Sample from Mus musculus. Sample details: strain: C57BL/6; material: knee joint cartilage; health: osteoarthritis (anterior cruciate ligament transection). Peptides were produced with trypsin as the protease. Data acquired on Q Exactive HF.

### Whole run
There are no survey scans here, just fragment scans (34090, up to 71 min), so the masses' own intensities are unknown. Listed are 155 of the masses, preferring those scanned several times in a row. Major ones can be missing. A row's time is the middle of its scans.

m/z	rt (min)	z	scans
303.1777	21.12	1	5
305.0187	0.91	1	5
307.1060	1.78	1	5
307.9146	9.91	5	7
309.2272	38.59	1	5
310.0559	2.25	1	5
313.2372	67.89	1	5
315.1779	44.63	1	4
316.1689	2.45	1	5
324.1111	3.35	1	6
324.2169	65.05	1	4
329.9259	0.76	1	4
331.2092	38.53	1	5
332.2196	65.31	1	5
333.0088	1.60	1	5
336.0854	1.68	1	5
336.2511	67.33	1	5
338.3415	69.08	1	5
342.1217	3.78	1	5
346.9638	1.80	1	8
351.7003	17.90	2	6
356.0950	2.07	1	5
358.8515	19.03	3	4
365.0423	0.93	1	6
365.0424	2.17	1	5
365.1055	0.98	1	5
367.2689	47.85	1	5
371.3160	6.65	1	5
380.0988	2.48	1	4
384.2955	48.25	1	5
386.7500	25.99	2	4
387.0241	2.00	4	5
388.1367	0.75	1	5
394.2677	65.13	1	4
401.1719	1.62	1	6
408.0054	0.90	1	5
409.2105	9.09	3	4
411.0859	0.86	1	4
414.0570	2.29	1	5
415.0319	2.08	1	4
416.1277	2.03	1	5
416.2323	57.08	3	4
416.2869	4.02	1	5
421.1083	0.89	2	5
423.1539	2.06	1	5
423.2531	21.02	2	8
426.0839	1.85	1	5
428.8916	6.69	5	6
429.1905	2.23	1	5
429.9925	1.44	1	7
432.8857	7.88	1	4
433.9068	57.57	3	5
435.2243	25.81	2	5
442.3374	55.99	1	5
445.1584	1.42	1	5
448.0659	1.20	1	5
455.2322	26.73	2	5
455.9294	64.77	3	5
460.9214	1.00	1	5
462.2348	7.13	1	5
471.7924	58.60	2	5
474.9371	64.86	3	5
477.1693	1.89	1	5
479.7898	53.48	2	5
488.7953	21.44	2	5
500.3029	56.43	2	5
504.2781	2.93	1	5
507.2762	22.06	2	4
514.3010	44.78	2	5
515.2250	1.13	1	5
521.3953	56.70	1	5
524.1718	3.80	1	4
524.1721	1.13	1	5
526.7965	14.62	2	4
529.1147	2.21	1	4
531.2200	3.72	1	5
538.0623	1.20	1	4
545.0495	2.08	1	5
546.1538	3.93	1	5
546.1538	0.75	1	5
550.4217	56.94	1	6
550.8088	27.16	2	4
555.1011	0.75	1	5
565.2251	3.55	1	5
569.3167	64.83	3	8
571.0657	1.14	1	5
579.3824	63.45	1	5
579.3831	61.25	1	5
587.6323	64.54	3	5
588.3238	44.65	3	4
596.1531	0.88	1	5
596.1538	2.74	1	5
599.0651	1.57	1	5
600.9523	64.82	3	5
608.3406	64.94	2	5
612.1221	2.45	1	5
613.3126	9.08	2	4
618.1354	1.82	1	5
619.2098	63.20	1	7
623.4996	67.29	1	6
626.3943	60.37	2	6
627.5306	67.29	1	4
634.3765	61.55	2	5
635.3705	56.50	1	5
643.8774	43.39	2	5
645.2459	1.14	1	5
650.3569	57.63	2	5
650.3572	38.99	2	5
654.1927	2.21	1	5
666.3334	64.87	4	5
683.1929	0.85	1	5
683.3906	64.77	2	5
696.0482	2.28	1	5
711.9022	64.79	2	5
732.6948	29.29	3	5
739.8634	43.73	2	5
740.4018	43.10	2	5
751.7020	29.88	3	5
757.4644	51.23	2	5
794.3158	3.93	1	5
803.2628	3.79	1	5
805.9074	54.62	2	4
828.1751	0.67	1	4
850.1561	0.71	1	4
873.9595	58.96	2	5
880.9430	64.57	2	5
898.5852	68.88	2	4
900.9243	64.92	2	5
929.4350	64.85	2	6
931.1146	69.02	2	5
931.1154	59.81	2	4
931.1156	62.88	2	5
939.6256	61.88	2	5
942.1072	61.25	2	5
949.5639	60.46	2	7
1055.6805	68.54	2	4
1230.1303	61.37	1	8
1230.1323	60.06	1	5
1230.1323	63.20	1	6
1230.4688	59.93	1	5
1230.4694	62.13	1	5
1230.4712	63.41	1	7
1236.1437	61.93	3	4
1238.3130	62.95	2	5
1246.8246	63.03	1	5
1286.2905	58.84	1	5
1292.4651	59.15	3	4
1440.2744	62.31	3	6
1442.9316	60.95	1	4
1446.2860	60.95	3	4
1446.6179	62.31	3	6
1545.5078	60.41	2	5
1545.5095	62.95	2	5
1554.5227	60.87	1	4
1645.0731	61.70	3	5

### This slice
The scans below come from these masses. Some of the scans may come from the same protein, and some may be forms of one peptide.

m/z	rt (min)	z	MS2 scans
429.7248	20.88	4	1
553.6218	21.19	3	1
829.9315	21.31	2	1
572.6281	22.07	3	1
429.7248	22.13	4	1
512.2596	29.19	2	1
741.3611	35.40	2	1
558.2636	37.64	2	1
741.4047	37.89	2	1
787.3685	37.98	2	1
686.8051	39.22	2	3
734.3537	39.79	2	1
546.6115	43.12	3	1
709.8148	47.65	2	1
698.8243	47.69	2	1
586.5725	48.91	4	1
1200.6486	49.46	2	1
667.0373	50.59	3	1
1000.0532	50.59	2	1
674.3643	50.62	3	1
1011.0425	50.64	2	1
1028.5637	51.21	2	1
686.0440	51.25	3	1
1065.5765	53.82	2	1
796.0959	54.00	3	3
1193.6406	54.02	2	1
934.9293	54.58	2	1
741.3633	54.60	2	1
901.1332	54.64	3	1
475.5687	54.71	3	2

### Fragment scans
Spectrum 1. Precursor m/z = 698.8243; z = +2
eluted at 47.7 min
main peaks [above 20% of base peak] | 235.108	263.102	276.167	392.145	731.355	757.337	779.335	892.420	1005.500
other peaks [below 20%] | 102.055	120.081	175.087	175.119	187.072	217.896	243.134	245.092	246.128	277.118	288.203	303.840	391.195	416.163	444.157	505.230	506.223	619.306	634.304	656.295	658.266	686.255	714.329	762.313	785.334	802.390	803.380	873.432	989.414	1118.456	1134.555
Peptide candidates:
  DFELLC(cam)LDDTR (prob. 0.99)
Protein: Lactotransferrin (Ltf, P08071)
Marked peaks:
102.06  E immonium
120.08  F immonium
175.12  y(1)
235.11  a(2)
243.13  int(EL)
245.09  b(2)-18
263.10  b(2)
276.17  y(2)
277.12  int(FE)
391.20  y(3)
392.15  b(3)
505.23  b(4)
506.22  y(4)
619.31  y(5)
762.31  y(6)-17
779.34  y(6)
892.42  y(7)
1005.50  y(8)
1134.56  y(9)

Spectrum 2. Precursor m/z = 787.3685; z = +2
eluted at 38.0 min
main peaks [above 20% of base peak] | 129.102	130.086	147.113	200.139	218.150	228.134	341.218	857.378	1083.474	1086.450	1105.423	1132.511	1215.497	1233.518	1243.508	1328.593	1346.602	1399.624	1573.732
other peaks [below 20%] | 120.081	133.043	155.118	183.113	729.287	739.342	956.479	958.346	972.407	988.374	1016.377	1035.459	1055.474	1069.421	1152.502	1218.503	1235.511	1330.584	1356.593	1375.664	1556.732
Peptide candidates:
  NLLFNDNTEC(cam)LAK with a sodium ion in place of a proton (+21.982 Da) (unlocalised) (prob. 0.90)
Protein: Lactotransferrin (Ltf, P08071)
Marked peaks:
120.08  F immonium
129.10  y(1)-18
130.09  y(1)-17
133.04  C(cam) immonium
147.11  y(1)
200.14  a(2)
218.15  y(2)
228.13  b(2)
341.22  b(3)
739.34  b(6)
972.41  y(8)
1055.47  a(9)
1069.42  y(9)-17
1083.47  b(9)
1086.45  y(9)
1215.50  y(10)-18
1233.52  y(10)
1243.51  b(10)
1328.59  y(11)-18
1346.60  y(11)
1356.59  b(11)
1573.73  precursor

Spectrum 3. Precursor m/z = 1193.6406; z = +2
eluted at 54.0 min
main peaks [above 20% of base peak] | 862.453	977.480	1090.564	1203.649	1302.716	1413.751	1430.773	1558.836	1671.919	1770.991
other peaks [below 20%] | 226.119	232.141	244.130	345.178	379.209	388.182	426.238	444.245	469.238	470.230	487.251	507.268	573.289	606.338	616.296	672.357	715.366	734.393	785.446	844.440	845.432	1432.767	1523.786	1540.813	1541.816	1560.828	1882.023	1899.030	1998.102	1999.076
Peptide candidates:
  (carb)-TDKVEVLQQVLLDQQVQFGR (prob. 0.90)
Protein: Lactotransferrin (Ltf, P08071)
Marked peaks:
232.14  y(2)
244.13  int(DK)
379.21  y(3)
388.18  b(3)
469.24  b(4)-18
470.23  b(4)-17
487.25  b(4)
507.27  y(4)
606.34  y(5)
616.30  b(5)
715.37  b(6)
734.39  y(6)
845.43  y(7)-17
862.45  y(7)
977.48  y(8)
1090.56  y(9)
1203.65  y(10)
1302.72  y(11)
1413.75  y(12)-17
1430.77  y(12)
1540.81  y(13)-18
1541.82  y(13)-17
1558.84  y(13)
1671.92  y(14)
1770.99  y(15)
1882.02  y(16)-18

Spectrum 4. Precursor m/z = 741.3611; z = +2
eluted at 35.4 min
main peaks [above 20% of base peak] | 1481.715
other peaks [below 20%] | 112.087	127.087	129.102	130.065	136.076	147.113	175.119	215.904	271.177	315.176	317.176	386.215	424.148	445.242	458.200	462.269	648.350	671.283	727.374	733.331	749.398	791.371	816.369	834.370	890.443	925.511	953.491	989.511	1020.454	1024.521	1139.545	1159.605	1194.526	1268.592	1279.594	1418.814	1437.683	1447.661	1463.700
Peptide candidates:
  (cam)-REDAGFTWSSLR (prob. 0.90)
Protein: Lactotransferrin (Ltf, P08071)
Marked peaks:
112.09  R-17 immonium
175.12  y(1)
271.18  y(2)-17
315.18  a(2)
445.24  y(4)-17
458.20  b(3)
462.27  y(4)
648.35  y(5)
733.33  b(6)
749.40  y(6)
816.37  b(7)-18
834.37  b(7)
953.49  y(8)
1020.45  b(8)
1024.52  y(9)
1139.55  y(10)
1194.53  b(10)
1268.59  y(11)
1481.72  precursor

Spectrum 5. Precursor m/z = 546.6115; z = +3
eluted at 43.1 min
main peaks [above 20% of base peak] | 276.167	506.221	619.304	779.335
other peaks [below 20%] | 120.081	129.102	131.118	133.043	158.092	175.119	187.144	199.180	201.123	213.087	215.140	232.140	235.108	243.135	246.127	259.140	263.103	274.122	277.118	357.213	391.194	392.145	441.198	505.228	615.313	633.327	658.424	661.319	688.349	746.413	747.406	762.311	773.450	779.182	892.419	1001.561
Compared with scan 1, this peptide measures about 241.18 Da heavier. Recurring here: that scan's y(1), y(2), y(3), y(4), y(5), y(6) and y(7). Shifted by that mass: scan 1's b(3) to 633.33 (b(5) here), b(4) to 746.41 (b(6) here).
Peptide candidates:
  LKDFELLC(cam)LDDTR (prob. 0.99)
Protein: Lactotransferrin (Ltf, P08071)
Marked peaks:
120.08  F immonium
133.04  C(cam) immonium
158.09  y(1)-17
175.12  y(1)
215.14  int(EL-28)
235.11  int(DF-28)
243.14  int(EL)
246.13  int(LC(cam)-28)
259.14  y(2)-17
263.10  int(DF)
274.12  int(LC(cam))
276.17  y(2)
277.12  int(FE)
357.21  b(3)
391.19  y(3)
392.15  int(DFE)
505.23  int(DFEL)
506.22  y(4)
615.31  b(5)-18
619.30  y(5)
633.33  b(5)
746.41  b(6)
762.31  y(6)-17
779.34  y(6)
892.42  y(7)

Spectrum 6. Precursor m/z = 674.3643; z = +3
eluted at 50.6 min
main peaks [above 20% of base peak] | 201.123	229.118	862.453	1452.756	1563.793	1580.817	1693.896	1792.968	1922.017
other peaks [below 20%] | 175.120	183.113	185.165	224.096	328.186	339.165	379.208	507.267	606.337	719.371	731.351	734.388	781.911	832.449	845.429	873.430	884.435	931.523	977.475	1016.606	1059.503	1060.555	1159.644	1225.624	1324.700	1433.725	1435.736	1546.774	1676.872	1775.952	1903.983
Peptide candidates: no confident match

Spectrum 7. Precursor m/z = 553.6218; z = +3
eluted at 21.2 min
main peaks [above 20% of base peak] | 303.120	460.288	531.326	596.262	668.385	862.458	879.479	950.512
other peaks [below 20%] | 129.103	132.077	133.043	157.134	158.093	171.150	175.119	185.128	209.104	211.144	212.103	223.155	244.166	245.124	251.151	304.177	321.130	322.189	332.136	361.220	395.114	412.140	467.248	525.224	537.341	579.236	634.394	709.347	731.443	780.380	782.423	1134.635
Peptide candidates:
  NC(cam)HLAIAPNHAVVSR (prob. 0.99)
Protein: Lactotransferrin (Ltf, P08071)
Marked peaks:
133.04  C(cam) immonium
157.13  int(LA-28)
158.09  y(1)-17
175.12  y(1)
185.13  int(LA)
209.10  int(HA)
212.10  int(PN)
223.16  int(HL-28)
245.12  y(2)-17
251.15  int(HL)
322.19  int(HLA)
361.22  y(3)
395.11  b(3)-17
412.14  b(3)
460.29  y(4)
467.25  y(9)-17(2+)
525.22  b(4)
531.33  y(5)
579.24  b(5)-17
596.26  b(5)
668.39  y(6)
709.35  b(6)
780.38  b(7)
782.42  y(7)
862.46  y(8)-17
879.48  y(8)
950.51  y(9)
1134.64  y(11)

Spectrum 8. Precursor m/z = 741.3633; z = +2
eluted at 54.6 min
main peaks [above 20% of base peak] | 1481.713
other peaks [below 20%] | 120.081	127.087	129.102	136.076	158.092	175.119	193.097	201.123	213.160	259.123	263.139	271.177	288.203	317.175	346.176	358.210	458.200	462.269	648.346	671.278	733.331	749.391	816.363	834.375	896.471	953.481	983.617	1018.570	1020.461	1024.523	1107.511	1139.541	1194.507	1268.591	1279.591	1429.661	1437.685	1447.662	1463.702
Same precursor as scan 4, but 19 min later. Shared peaks include scan 4's y(1), y(4), y(5), y(6), y(8), y(9), y(10) and y(11).
Peptide candidates:
  (cam)-REDAGFTWSSLR (prob. 0.90)
Protein: Lactotransferrin (Ltf, P08071)
Marked peaks:
120.08  F immonium
158.09  y(1)-17
175.12  y(1)
271.18  y(2)-17
288.20  y(2)
358.21  y(3)-17
458.20  b(3)
462.27  y(4)
648.35  y(5)
733.33  b(6)
749.39  y(6)
816.36  b(7)-18
834.38  b(7)
896.47  y(7)
953.48  y(8)
1020.46  b(8)
1024.52  y(9)
1139.54  y(10)
1194.51  b(10)
1268.59  y(11)
1481.71  precursor

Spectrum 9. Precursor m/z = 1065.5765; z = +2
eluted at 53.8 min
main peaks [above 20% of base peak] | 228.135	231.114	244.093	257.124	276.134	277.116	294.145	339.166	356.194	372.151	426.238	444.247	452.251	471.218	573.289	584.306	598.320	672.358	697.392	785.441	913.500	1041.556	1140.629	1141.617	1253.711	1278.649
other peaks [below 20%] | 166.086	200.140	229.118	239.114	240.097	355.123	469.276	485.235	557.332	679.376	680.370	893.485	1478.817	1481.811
Peptide candidates:
  TDKVEVLQQVLLDQQVQF (prob. 0.99)
Protein: Lactotransferrin (Ltf, P08071)
Marked peaks:
166.09  y(1)
276.13  y(2)-18
277.12  y(2)-17
294.15  y(2)
356.19  int(QQV)
372.15  int(DQQ)
426.24  b(4)-18
444.25  b(4)
469.28  int(VLQQ)
471.22  int(DQQV)
485.24  int(LDQQ)
573.29  b(5)
672.36  b(6)
785.44  b(7)
913.50  b(8)
1041.56  b(9)
1140.63  b(10)
1253.71  b(11)
1481.81  b(13)

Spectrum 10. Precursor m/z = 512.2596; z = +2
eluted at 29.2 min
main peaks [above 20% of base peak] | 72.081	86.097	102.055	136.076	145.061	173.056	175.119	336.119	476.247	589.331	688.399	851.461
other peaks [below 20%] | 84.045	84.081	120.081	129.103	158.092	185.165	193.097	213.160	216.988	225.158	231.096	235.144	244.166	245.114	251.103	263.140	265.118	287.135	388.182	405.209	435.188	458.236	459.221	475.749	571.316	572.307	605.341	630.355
Peptide candidates:
  (carb)-EYVIATER (prob. 0.90)
Protein: Lactotransferrin (Ltf, P08071)
Marked peaks:
72.08  V immonium
84.05  E-18 immonium
86.10  L/I immonium
102.06  E immonium
136.08  Y immonium
145.06  a(1)
158.09  y(1)-17
173.06  b(1)
175.12  y(1)
185.17  int(VI-28)
213.16  int(VI)
231.10  int(TE)
235.14  int(YV-28)
263.14  int(YV)
287.14  y(2)-17
336.12  b(2)
388.18  y(3)-17
405.21  y(3)
435.19  b(3)
458.24  y(4)-18
459.22  y(4)-17
476.25  y(4)
571.32  y(5)-18
572.31  y(5)-17
589.33  y(5)
688.40  y(6)
851.46  y(7)

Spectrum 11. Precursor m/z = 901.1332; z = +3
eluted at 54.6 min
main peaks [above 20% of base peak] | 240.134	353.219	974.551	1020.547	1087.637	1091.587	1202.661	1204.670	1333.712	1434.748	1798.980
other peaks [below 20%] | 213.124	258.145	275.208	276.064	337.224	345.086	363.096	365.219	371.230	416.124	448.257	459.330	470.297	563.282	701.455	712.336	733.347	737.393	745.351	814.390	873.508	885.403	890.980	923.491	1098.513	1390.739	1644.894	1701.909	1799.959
Peptide candidates:
  (cam)-LSLVC(cam)DSAPGPITMDLTGDLEALKK (prob. 0.75)
  another sequence or form (prob. 0.25)
Protein: Rho GDP-dissociation inhibitor 2 (Arhgdib, Q61599), if the peptide is right
Marked peaks:
240.13  b(2)-18
258.15  b(2)
275.21  y(2)
276.06  int(C(cam)D)
345.09  int(C(cam)DS-18)
353.22  b(3)-18
363.10  int(C(cam)DS)
365.22  int(PGPI)
371.23  b(3)
459.33  y(4)
470.30  b(4)
701.46  y(6)
745.35  b(6)
814.39  b(7)-18
873.51  y(8)
885.40  b(8)-18
890.98  y(17)-18(2+)
974.55  y(9)
1087.64  y(10)
1202.66  y(11)
1333.71  y(12)
1434.75  y(13)
1644.89  y(15)
1701.91  y(16)
1798.98  y(17)

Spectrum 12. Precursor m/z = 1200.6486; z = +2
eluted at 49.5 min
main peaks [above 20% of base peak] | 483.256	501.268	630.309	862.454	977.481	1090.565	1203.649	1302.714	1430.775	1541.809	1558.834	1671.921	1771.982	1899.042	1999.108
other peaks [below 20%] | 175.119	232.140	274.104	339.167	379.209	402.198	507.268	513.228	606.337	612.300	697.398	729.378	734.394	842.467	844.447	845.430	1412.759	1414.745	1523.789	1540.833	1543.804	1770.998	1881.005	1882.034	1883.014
Against scan 3, this peptide measures about 14.02 Da heavier. Shared peaks include that scan's y(8), y(9), y(10), y(11), y(12), y(13), y(14) and y(15). Moved by the same mass: that scan's b(3) to 402.20, b(4) to 501.27, b(5) to 630.31, b(6) to 729.38.
Peptide candidates:
  (cam)-TDKVEVLQQVLLDQQVQFGR (prob. 0.75)
  another sequence or form (prob. 0.25)
Protein: Lactotransferrin (Ltf, P08071), if the peptide is right
Marked peaks:
175.12  y(1)
232.14  y(2)
274.10  b(2)
379.21  y(3)
402.20  b(3)
483.26  b(4)-18
501.27  b(4)
507.27  y(4)
606.34  y(5)
612.30  b(5)-18
630.31  b(5)
729.38  b(6)
734.39  y(6)
842.47  b(7)
845.43  y(7)-17
862.45  y(7)
977.48  y(8)
1090.57  y(9)
1203.65  y(10)
1302.71  y(11)
1412.76  y(12)-18
1430.78  y(12)
1540.83  y(13)-18
1541.81  y(13)-17
1558.83  y(13)
1671.92  y(14)
1771.00  y(15)
1882.03  y(16)-18
1883.01  y(16)-17
1999.11  y(17)

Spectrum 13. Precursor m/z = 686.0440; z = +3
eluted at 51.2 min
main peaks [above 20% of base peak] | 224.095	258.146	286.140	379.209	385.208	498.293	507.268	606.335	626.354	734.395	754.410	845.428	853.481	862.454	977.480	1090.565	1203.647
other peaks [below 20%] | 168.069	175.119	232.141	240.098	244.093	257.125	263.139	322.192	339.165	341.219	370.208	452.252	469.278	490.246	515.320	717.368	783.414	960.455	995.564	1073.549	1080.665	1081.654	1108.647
Compared with scan 3, the neutral mass is about 330.16 Da lighter. The peaks in common include scan 3's y(3), y(4), y(5), y(6), y(7), y(8), y(9) and y(10). Moved by the same mass: scan 3's b(5) to 286.14 (b(2) here), b(6) to 385.21 (b(3) here).
Peptide candidates:
  (cam)-VEVLQQVLLDQQVQFGR (prob. 0.75)
  another sequence or form (prob. 0.25)
Protein: Lactotransferrin (Ltf, P08071), if the peptide is right
Marked peaks:
175.12  y(1)
232.14  y(2)
244.09  int(DQ)
257.13  int(QQ)
258.15  a(2)
286.14  b(2)
341.22  int(VLQ)
370.21  int(LQQ)
379.21  y(3)
385.21  b(3)
469.28  int(VLQQ)
490.25  y(4)-17
498.29  b(4)
507.27  y(4)
606.34  y(5)
626.35  b(5)
717.37  y(6)-17
734.40  y(6)
754.41  b(6)
845.43  y(7)-17
853.48  b(7)
862.45  y(7)
960.46  y(8)-17
977.48  y(8)
1090.57  y(9)
1203.65  y(10)

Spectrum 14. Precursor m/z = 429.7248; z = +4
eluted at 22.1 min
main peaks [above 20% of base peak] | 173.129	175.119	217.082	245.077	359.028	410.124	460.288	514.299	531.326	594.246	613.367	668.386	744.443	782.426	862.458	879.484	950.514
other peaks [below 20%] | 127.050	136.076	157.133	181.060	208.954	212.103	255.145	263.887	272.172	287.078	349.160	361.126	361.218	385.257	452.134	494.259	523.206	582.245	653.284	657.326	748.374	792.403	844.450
Relative to scan 7, the neutral mass is about 57.03 Da heavier. The peaks in common include that scan's y(1), y(3), y(4), y(5), y(6), y(7), y(8) and y(9). Shifted by that mass: scan 7's b(4) to 582.25, b(5) to 653.28.
Peptide candidates:
  (cam)-NC(cam)HLAIAPNHAVVSR (prob. 0.50)
  NC(cam)H(cam)LAIAPNHAVVSR (prob. 0.20)
  another sequence or form (prob. 0.30)
The doubt is over which residue is modified.
Protein: Lactotransferrin (Ltf, P08071), if the peptide is right
Marked peaks under the best match:
175.12  y(1)
212.10  int(PN)
349.16  int(PNH)
361.22  y(3)
452.13  b(3)-17
460.29  y(4)
514.30  y(5)-17
531.33  y(5)
582.25  b(4)
653.28  b(5)
668.39  y(6)
782.43  y(7)
862.46  y(8)-17
879.48  y(8)
950.51  y(9)

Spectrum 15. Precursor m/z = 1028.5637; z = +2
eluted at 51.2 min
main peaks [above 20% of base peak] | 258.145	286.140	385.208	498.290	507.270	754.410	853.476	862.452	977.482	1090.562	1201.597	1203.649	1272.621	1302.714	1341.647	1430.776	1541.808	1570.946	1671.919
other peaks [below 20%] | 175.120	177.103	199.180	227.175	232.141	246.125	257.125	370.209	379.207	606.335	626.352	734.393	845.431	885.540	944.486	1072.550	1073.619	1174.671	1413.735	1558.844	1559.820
Compared with scan 3, this peptide measures about 330.15 Da lighter. Shared peaks include that scan's y(7), y(8), y(9), y(10), y(11), y(12), y(13) and y(14). Shifted by that mass: that scan's b(5) to 286.14 (b(2) here), b(6) to 385.21 (b(3) here).
Peptide candidates:
  (cam)-VEVLQQVLLDQQVQFGR (prob. 0.70)
  another sequence or form (prob. 0.30)
Protein: Lactotransferrin (Ltf, P08071), if the peptide is right
Marked peaks:
175.12  y(1)
199.18  int(LL-28)
227.18  int(LL)
232.14  y(2)
257.13  int(QQ)
258.15  a(2)
286.14  b(2)
370.21  int(LQQ)
379.21  y(3)
385.21  b(3)
498.29  b(4)
507.27  y(4)
606.34  y(5)
626.35  b(5)
734.39  y(6)
754.41  b(6)
845.43  y(7)-17
853.48  b(7)
862.45  y(7)
977.48  y(8)
1072.55  y(9)-18
1090.56  y(9)
1203.65  y(10)
1302.71  y(11)
1413.74  y(12)-17
1430.78  y(12)
1541.81  y(13)-17
1558.84  y(13)
1671.92  y(14)

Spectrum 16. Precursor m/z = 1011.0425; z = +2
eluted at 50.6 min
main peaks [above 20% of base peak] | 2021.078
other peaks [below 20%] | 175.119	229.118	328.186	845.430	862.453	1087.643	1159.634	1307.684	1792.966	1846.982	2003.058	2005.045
Peptide candidates: no reliable match

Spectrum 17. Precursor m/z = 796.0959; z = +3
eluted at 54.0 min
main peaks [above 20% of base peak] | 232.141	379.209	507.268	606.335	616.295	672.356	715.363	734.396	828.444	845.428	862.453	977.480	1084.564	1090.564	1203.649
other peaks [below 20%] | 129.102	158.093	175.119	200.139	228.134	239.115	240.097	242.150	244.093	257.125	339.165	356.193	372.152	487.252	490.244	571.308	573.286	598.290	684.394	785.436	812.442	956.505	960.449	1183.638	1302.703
Same neutral mass as scan 3, at another charge and at about the same time. Shared peaks include scan 3's y(3), y(4), y(5), y(6), y(7), y(8), y(9) and y(10).
Peptide candidates:
  (carb)-TDKVEVLQQVLLDQQVQFGR (prob. 0.85)
  another sequence or form (prob. 0.15)
Protein: Lactotransferrin (Ltf, P08071)
Marked peaks:
158.09  y(1)-17
175.12  y(1)
200.14  int(QV-28)
228.13  int(QV)
232.14  y(2)
242.15  int(LQ)
244.09  int(DQ)
257.13  int(QQ)
356.19  int(QQV)
372.15  int(DQQ)
379.21  y(3)
487.25  b(4)
490.24  y(4)-17
507.27  y(4)
598.29  b(5)-18
606.34  y(5)
616.30  b(5)
715.36  b(6)
734.40  y(6)
828.44  b(7)
845.43  y(7)-17
862.45  y(7)
956.51  b(8)
960.45  y(8)-17
977.48  y(8)
1084.56  b(9)
1090.56  y(9)
1183.64  b(10)
1203.65  y(10)

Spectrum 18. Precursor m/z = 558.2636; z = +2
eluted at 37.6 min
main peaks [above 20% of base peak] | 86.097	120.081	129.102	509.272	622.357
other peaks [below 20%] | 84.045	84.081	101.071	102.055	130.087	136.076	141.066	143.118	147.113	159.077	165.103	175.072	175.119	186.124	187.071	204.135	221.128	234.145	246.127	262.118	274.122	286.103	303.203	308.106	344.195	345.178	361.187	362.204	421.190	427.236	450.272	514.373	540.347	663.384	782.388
Peptide candidates:
  GEFC(cam)LFQSK (prob. 0.99)
Protein: Lactotransferrin (Ltf, P08071)
Marked peaks:
84.05  E-18 immonium
84.08  K-17 immonium
86.10  L/I immonium
101.07  Q immonium
102.06  E immonium
120.08  F immonium
129.10  y(1)-18
130.09  y(1)-17
147.11  y(1)
159.08  a(2)
187.07  b(2)
234.15  y(2)
246.13  int(C(cam)L-28)
274.12  int(C(cam)L)
308.11  int(FC(cam))
344.20  y(3)-18
345.18  y(3)-17
362.20  y(3)
421.19  int(FC(cam)L)
509.27  y(4)
622.36  y(5)
782.39  y(6)

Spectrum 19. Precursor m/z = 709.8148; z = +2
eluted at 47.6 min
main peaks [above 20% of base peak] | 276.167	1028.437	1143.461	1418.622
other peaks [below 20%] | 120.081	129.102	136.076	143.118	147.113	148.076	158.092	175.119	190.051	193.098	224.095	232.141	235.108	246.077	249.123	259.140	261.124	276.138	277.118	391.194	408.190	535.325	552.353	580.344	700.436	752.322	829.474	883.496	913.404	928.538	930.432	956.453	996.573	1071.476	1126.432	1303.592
Compared with scan 1, the neutral mass is about 21.98 Da heavier. The peaks in common include that scan's y(1), y(2) and y(3).
Peptide candidates:
  DFELLC(cam)LDDTR with a sodium ion in place of a proton (+21.982 Da) (unlocalised) (prob. 0.80)
  another sequence or form (prob. 0.20)
Protein: Lactotransferrin (Ltf, P08071), if the peptide is right
Marked peaks:
120.08  F immonium
158.09  y(1)-17
175.12  y(1)
235.11  a(2)
259.14  y(2)-17
276.17  y(2)
391.19  y(3)
913.40  b(7)
1028.44  b(8)
1143.46  b(9)
1303.59  y(10)
1418.62  precursor

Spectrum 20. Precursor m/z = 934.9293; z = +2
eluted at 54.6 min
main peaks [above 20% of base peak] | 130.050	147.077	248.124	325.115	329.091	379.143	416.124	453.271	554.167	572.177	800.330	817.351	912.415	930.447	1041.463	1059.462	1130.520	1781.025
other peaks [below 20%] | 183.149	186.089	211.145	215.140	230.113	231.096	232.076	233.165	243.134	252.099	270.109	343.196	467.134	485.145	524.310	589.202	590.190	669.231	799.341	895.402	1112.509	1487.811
Peptide candidates: unidentified

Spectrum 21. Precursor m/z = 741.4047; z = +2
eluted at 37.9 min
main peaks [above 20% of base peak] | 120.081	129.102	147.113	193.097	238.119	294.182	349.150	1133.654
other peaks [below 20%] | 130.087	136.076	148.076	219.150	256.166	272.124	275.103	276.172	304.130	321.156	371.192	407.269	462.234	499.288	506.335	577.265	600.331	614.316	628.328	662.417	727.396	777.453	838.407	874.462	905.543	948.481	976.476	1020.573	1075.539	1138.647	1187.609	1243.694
Peptide candidates:
  (cam)-YQLDKDGVVLFK (prob. 0.75)
  another sequence or form (prob. 0.25)
Protein: Protein disulfide-isomerase (P4hb, P09103), if the peptide is right
Marked peaks:
120.08  F immonium
129.10  y(1)-18
130.09  y(1)-17
136.08  Y immonium
147.11  y(1)
193.10  a(1)
256.17  int(GVV)
272.12  int(DGV)
276.17  y(2)-18
294.18  y(2)
321.16  a(2)
349.15  b(2)
371.19  int(DGVV)
407.27  y(3)
462.23  b(3)
506.34  y(4)
577.27  b(4)
662.42  y(6)
777.45  y(7)
905.54  y(8)
948.48  a(8)
976.48  b(8)
1020.57  y(9)
1075.54  b(9)
1133.65  y(10)
1243.69  y(11)-18

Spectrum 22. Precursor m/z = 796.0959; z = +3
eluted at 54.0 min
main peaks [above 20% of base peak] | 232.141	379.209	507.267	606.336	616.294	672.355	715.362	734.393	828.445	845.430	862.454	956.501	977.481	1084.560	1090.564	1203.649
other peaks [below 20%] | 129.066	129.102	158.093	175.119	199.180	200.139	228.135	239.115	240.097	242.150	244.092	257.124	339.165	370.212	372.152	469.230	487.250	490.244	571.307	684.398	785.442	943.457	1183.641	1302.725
The same precursor as scan 17 and at about the same time. Shared peaks include that scan's y(3), y(4), y(5), y(6), y(7), y(8), y(9) and y(10).
Peptide candidates:
  (carb)-TDKVEVLQQVLLDQQVQFGR (prob. 0.80)
  another sequence or form (prob. 0.20)
Protein: Lactotransferrin (Ltf, P08071), if the peptide is right
Marked peaks:
158.09  y(1)-17
175.12  y(1)
200.14  int(QV-28)
228.14  int(QV)
232.14  y(2)
242.15  int(LQ)
244.09  int(DQ)
257.12  int(QQ)
372.15  int(DQQ)
379.21  y(3)
487.25  b(4)
490.24  y(4)-17
507.27  y(4)
606.34  y(5)
616.29  b(5)
715.36  b(6)
734.39  y(6)
828.45  b(7)
845.43  y(7)-17
862.45  y(7)
956.50  b(8)
977.48  y(8)
1084.56  b(9)
1090.56  y(9)
1183.64  b(10)
1203.65  y(10)
1302.73  y(11)

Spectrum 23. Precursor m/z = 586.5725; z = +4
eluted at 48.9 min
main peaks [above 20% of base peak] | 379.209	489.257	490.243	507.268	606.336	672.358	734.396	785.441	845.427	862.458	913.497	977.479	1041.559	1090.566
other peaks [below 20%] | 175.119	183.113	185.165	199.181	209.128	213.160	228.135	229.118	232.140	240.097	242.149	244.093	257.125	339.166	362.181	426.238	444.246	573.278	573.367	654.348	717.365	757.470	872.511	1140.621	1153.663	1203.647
Compared with scan 17, this peptide measures about 43.00 Da lighter. Shared peaks include scan 17's y(3), y(4), y(5), y(6), y(7), y(8), y(9) and y(10). Shifted by that mass: scan 17's b(4) to 444.25, b(6) to 672.36, b(7) to 785.44, b(8) to 913.50, b(9) to 1041.56.
Peptide candidates:
  TDKVEVLQQVLLDQQVQFGR (prob. 0.99)
Protein: Lactotransferrin (Ltf, P08071)
Marked peaks:
175.12  y(1)
185.17  int(VL-28)
213.16  int(VL)
228.14  int(QV)
229.12  int(VE)
232.14  y(2)
242.15  int(LQ)
244.09  int(DQ)
257.13  int(QQ)
362.18  y(3)-17
379.21  y(3)
426.24  b(4)-18
444.25  b(4)
489.26  y(4)-18
490.24  y(4)-17
507.27  y(4)
606.34  y(5)
654.35  b(6)-18
672.36  b(6)
717.37  y(6)-17
734.40  y(6)
785.44  b(7)
845.43  y(7)-17
862.46  y(7)
913.50  b(8)
977.48  y(8)
1041.56  b(9)
1090.57  y(9)
1140.62  b(10)
1203.65  y(10)

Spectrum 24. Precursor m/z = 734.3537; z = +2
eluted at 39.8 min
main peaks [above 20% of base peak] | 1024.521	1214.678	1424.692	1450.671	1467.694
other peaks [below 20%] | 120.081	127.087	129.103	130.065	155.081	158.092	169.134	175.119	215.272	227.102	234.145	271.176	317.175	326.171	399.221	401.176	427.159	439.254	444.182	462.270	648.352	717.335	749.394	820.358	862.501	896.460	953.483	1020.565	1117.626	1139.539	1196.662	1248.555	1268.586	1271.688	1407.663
Compared with scan 4, this peptide measures about 14.01 Da lighter. Shared peaks include that scan's y(1), y(4), y(5), y(6), y(8), y(9), y(10) and y(11). Shifted by that mass: scan 4's b(3) to 444.18, b(7) to 820.36.
Peptide candidates:
  (carb)-REDAGFTWSSLR (prob. 0.90)
Protein: Lactotransferrin (Ltf, P08071)
Marked peaks:
120.08  F immonium
158.09  y(1)-17
175.12  y(1)
271.18  y(2)-17
427.16  b(3)-17
444.18  b(3)
462.27  y(4)
648.35  y(5)
749.39  y(6)
820.36  b(7)
896.46  y(7)
953.48  y(8)
1024.52  y(9)
1139.54  y(10)
1268.59  y(11)
1467.69  precursor

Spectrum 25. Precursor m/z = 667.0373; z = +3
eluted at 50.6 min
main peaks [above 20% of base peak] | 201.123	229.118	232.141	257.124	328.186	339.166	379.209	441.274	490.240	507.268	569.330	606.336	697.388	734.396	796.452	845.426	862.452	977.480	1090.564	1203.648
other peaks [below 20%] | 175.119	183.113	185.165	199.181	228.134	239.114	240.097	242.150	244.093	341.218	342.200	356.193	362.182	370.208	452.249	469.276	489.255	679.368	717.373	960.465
Against scan 23, the neutral mass is about 344.17 Da lighter. Shared peaks include that scan's y(3), y(4), y(5), y(6), y(7), y(8), y(9) and y(10). Shifted by that mass: scan 23's b(6) to 328.19 (b(3) here), b(7) to 441.27 (b(4) here), b(8) to 569.33 (b(5) here), b(9) to 697.39 (b(6) here), b(10) to 796.45 (b(7) here).
Peptide candidates:
  VEVLQQVLLDQQVQFGR (prob. 0.99)
Protein: Lactotransferrin (Ltf, P08071)
Marked peaks:
175.12  y(1)
201.12  a(2)
228.13  int(QV)
229.12  b(2)
232.14  y(2)
242.15  int(LQ)
244.09  int(DQ)
257.12  int(QQ)
328.19  b(3)
341.22  int(VLQ)
342.20  int(EVL)
356.19  int(QQV)
362.18  y(3)-17
370.21  int(LQQ)
379.21  y(3)
441.27  b(4)
469.28  int(VLQQ)
489.26  y(4)-18
490.24  y(4)-17
507.27  y(4)
569.33  b(5)
606.34  y(5)
697.39  b(6)
717.37  y(6)-17
734.40  y(6)
796.45  b(7)
845.43  y(7)-17
862.45  y(7)
977.48  y(8)
1090.56  y(9)
1203.65  y(10)

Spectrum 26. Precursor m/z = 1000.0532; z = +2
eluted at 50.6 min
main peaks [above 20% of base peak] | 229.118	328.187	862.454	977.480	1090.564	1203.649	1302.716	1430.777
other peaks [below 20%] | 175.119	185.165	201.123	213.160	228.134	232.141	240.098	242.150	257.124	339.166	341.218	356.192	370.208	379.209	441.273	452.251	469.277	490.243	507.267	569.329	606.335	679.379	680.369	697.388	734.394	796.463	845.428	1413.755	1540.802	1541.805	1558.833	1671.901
Same neutral mass as scan 25, at another charge and at about the same time. Shared peaks include scan 25's y(3), y(4), y(5), y(6), y(7), y(8), y(9) and y(10).
Peptide candidates:
  VEVLQQVLLDQQVQFGR (prob. 0.99)
Protein: Lactotransferrin (Ltf, P08071)
Marked peaks:
175.12  y(1)
185.17  int(VL-28)
201.12  a(2)
213.16  int(VL)
228.13  int(QV)
229.12  b(2)
232.14  y(2)
242.15  int(LQ)
257.12  int(QQ)
328.19  b(3)
341.22  int(VLQ)
356.19  int(QQV)
370.21  int(LQQ)
379.21  y(3)
441.27  b(4)
469.28  int(VLQQ)
490.24  y(4)-17
507.27  y(4)
569.33  b(5)
606.34  y(5)
679.38  b(6)-18
697.39  b(6)
734.39  y(6)
796.46  b(7)
845.43  y(7)-17
862.45  y(7)
977.48  y(8)
1090.56  y(9)
1203.65  y(10)
1302.72  y(11)
1413.76  y(12)-17
1430.78  y(12)
1541.81  y(13)-17
1558.83  y(13)

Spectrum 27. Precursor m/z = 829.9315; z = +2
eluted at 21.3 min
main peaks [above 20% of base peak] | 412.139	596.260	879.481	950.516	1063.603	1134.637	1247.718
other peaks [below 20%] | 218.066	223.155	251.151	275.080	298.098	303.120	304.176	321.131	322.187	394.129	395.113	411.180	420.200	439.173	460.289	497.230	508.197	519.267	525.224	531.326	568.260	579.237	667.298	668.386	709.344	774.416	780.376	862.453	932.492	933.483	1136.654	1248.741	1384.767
The same neutral mass as scan 7, at another charge and at about the same time. Shared peaks include scan 7's b(6), b(7), y(4), y(5), y(6), y(8), y(9) and y(11).
Peptide candidates:
  NC(cam)HLAIAPNHAVVSR (prob. 0.99)
Protein: Lactotransferrin (Ltf, P08071)
Marked peaks:
223.16  int(HL-28)
251.15  int(HL)
275.08  b(2)
298.10  int(C(cam)H)
322.19  int(HLA)
394.13  b(3)-18
395.11  b(3)-17
411.18  int(C(cam)HL)
412.14  b(3)
420.20  int(APNH)
460.29  y(4)
497.23  a(4)
508.20  b(4)-17
519.27  int(PNHAV)
525.22  b(4)
531.33  y(5)
579.24  b(5)-17
596.26  b(5)
668.39  y(6)
709.34  b(6)
780.38  b(7)
862.45  y(8)-17
879.48  y(8)
932.49  y(9)-18
933.48  y(9)-17
950.52  y(9)
1063.60  y(10)
1134.64  y(11)
1247.72  y(12)
1384.77  y(13)

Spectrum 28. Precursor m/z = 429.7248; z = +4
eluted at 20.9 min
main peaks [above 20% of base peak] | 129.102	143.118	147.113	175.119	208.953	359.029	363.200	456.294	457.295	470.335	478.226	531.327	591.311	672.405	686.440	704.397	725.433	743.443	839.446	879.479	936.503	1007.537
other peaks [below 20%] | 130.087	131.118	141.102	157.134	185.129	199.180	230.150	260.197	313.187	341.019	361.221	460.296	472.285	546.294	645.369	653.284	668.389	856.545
Peptide candidates:
  (cam)-NC(cam)HLAIAPNHAVVSR (prob. 0.35)
  another sequence or form (prob. 0.65)
Protein: Lactotransferrin (Ltf, P08071), if the peptide is right
Marked peaks:
175.12  y(1)
361.22  y(3)
531.33  y(5)
653.28  b(5)
668.39  y(6)
879.48  y(8)

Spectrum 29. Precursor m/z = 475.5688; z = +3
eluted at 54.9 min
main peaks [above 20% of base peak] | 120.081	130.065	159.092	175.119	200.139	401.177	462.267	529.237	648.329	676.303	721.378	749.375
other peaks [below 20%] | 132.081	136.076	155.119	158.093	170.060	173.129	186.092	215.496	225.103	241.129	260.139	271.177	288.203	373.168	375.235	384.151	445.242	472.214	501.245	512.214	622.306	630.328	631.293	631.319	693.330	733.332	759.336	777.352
Compared with scan 4, this peptide measures about 57.02 Da lighter. Recurring here: that scan's y(1) and y(4). Shifted by that mass: scan 4's b(3) to 401.18, b(6) to 676.30, b(7) to 777.35.
Peptide candidates:
  REDAGFTWSSLR (prob. 0.99)
Protein: Lactotransferrin (Ltf, P08071)
Marked peaks:
120.08  F immonium
158.09  y(1)-17
159.09  W immonium
175.12  y(1)
271.18  y(2)-17
288.20  y(2)
375.24  y(3)
384.15  b(3)-17
401.18  b(3)
445.24  y(4)-17
462.27  y(4)
472.21  b(4)
501.25  a(5)
512.21  b(5)-17
529.24  b(5)
631.32  y(5)-17
676.30  b(6)
759.34  b(7)-18
777.35  b(7)

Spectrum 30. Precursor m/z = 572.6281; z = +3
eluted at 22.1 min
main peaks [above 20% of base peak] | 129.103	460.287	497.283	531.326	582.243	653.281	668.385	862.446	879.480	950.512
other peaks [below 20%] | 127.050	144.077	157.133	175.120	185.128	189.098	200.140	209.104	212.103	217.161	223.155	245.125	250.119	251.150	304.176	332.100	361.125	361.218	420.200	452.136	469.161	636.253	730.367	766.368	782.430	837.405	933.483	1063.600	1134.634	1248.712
Compared with scan 27, the neutral mass is about 57.01 Da heavier. The peaks in common include that scan's y(4), y(5), y(6), y(8), y(9), y(10) and y(11). Shifted by that mass: scan 27's b(2) to 332.10, b(3) to 469.16, b(4) to 582.24, b(5) to 653.28, b(6) to 766.37.
Peptide candidates:
  (cam)-NC(cam)HLAIAPNHAVVSR (prob. 0.85)
  another sequence or form (prob. 0.15)
Protein: Lactotransferrin (Ltf, P08071)
Marked peaks:
144.08  a(1)
157.13  int(LA-28)
175.12  y(1)
185.13  int(LA)
209.10  int(HA)
212.10  int(PN)
223.16  int(HL-28)
245.13  y(2)-17
251.15  int(HL)
332.10  b(2)
361.22  y(3)
420.20  int(APNH)
452.14  b(3)-17
460.29  y(4)
469.16  b(3)
531.33  y(5)
582.24  b(4)
636.25  b(5)-17
653.28  b(5)
668.39  y(6)
766.37  b(6)
782.43  y(7)
837.41  b(7)
862.45  y(8)-17
879.48  y(8)
933.48  y(9)-17
950.51  y(9)
1063.60  y(10)
1134.63  y(11)

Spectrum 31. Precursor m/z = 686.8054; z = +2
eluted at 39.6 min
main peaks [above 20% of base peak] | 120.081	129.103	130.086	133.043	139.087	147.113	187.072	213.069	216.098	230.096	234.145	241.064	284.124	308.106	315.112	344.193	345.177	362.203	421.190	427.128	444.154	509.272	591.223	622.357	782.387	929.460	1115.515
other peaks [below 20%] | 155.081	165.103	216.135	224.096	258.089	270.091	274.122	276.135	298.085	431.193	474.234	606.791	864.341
Compared with scan 18, the neutral mass is about 257.08 Da heavier. Shared peaks include that scan's y(1), y(2), y(3), y(4), y(5) and y(6). Shifted by that mass: that scan's b(2) to 444.15 (b(4) here).
Peptide candidates:
  C(cam)PGEFC(cam)LFQSK (prob. 0.99)
Protein: Lactotransferrin (Ltf, P08071)
Marked peaks:
120.08  F immonium
129.10  y(1)-18
130.09  y(1)-17
133.04  a(1)
147.11  y(1)
155.08  int(PG)
187.07  int(GE)
216.10  int(QS)
216.14  y(2)-18
230.10  a(2)
234.15  y(2)
258.09  b(2)
274.12  int(C(cam)L)
276.14  int(FQ)
284.12  int(PGE)
308.11  int(FC(cam))
315.11  b(3)
344.19  y(3)-18
345.18  y(3)-17
362.20  y(3)
421.19  int(FC(cam)L)
431.19  int(PGEF)
444.15  b(4)
509.27  y(4)
591.22  b(5)
606.79  y(10)(2+)
622.36  y(5)
782.39  y(6)
864.34  b(7)
929.46  y(7)
1115.52  y(9)

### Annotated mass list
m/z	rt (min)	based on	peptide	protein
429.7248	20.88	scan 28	(cam)-NC(cam)HLAIAPNHAVVSR (only a guess)	Ltf, if the peptide is right
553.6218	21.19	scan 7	NC(cam)HLAIAPNHAVVSR	Ltf
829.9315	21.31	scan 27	NC(cam)HLAIAPNHAVVSR	Ltf
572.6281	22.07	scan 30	(cam)-NC(cam)HLAIAPNHAVVSR	Ltf
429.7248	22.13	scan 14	(cam)-NC(cam)HLAIAPNHAVVSR (uncertain)	Ltf, if the peptide is right
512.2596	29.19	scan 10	(carb)-EYVIATER	Ltf
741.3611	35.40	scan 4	(cam)-REDAGFTWSSLR	Ltf
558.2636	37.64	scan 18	GEFC(cam)LFQSK	Ltf
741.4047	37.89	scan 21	(cam)-YQLDKDGVVLFK (uncertain)	P4hb, if the peptide is right
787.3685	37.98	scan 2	NLLFNDNTEC(cam)LAK with a sodium ion in place of a proton (+21.982 Da); the site is not settled	Ltf
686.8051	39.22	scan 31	C(cam)PGEFC(cam)LFQSK	Ltf
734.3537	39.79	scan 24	(carb)-REDAGFTWSSLR	Ltf
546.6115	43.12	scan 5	LKDFELLC(cam)LDDTR	Ltf
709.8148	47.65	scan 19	DFELLC(cam)LDDTR with a sodium ion in place of a proton (+21.982 Da); the site is not settled (uncertain)	Ltf, if the peptide is right
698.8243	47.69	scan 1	DFELLC(cam)LDDTR	Ltf
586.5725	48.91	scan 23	TDKVEVLQQVLLDQQVQFGR	Ltf
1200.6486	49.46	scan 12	(cam)-TDKVEVLQQVLLDQQVQFGR (uncertain)	Ltf, if the peptide is right
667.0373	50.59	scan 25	VEVLQQVLLDQQVQFGR	Ltf
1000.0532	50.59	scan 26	VEVLQQVLLDQQVQFGR	Ltf
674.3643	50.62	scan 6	not assigned	-
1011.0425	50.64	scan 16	not assigned	-
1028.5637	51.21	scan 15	(cam)-VEVLQQVLLDQQVQFGR (uncertain)	Ltf, if the peptide is right
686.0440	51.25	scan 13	(cam)-VEVLQQVLLDQQVQFGR (uncertain)	Ltf, if the peptide is right
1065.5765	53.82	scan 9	TDKVEVLQQVLLDQQVQF	Ltf
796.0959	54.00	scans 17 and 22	(carb)-TDKVEVLQQVLLDQQVQFGR	Ltf
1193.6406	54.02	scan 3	(carb)-TDKVEVLQQVLLDQQVQFGR	Ltf
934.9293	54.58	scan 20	not assigned	-
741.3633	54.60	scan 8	(cam)-REDAGFTWSSLR	Ltf
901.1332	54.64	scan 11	(cam)-LSLVC(cam)DSAPGPITMDLTGDLEALKK (uncertain)	Arhgdib, if the peptide is right
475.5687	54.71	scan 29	REDAGFTWSSLR	Ltf

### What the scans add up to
- Scans 1, 2, 3, 4, 5, 7, 8, 9, 10, 17, 18, 23, 24, 25, 26, 27, 29, 30 and 31: 11 peptides of Lactotransferrin (Ltf, P08071). These scans cover residues 459-470, 584-596, 604-638, 643-653, 656-668 and 682-689 of its 707 residues. Scans 12, 13, 14, 15, 19, 22 and 28 may belong here too.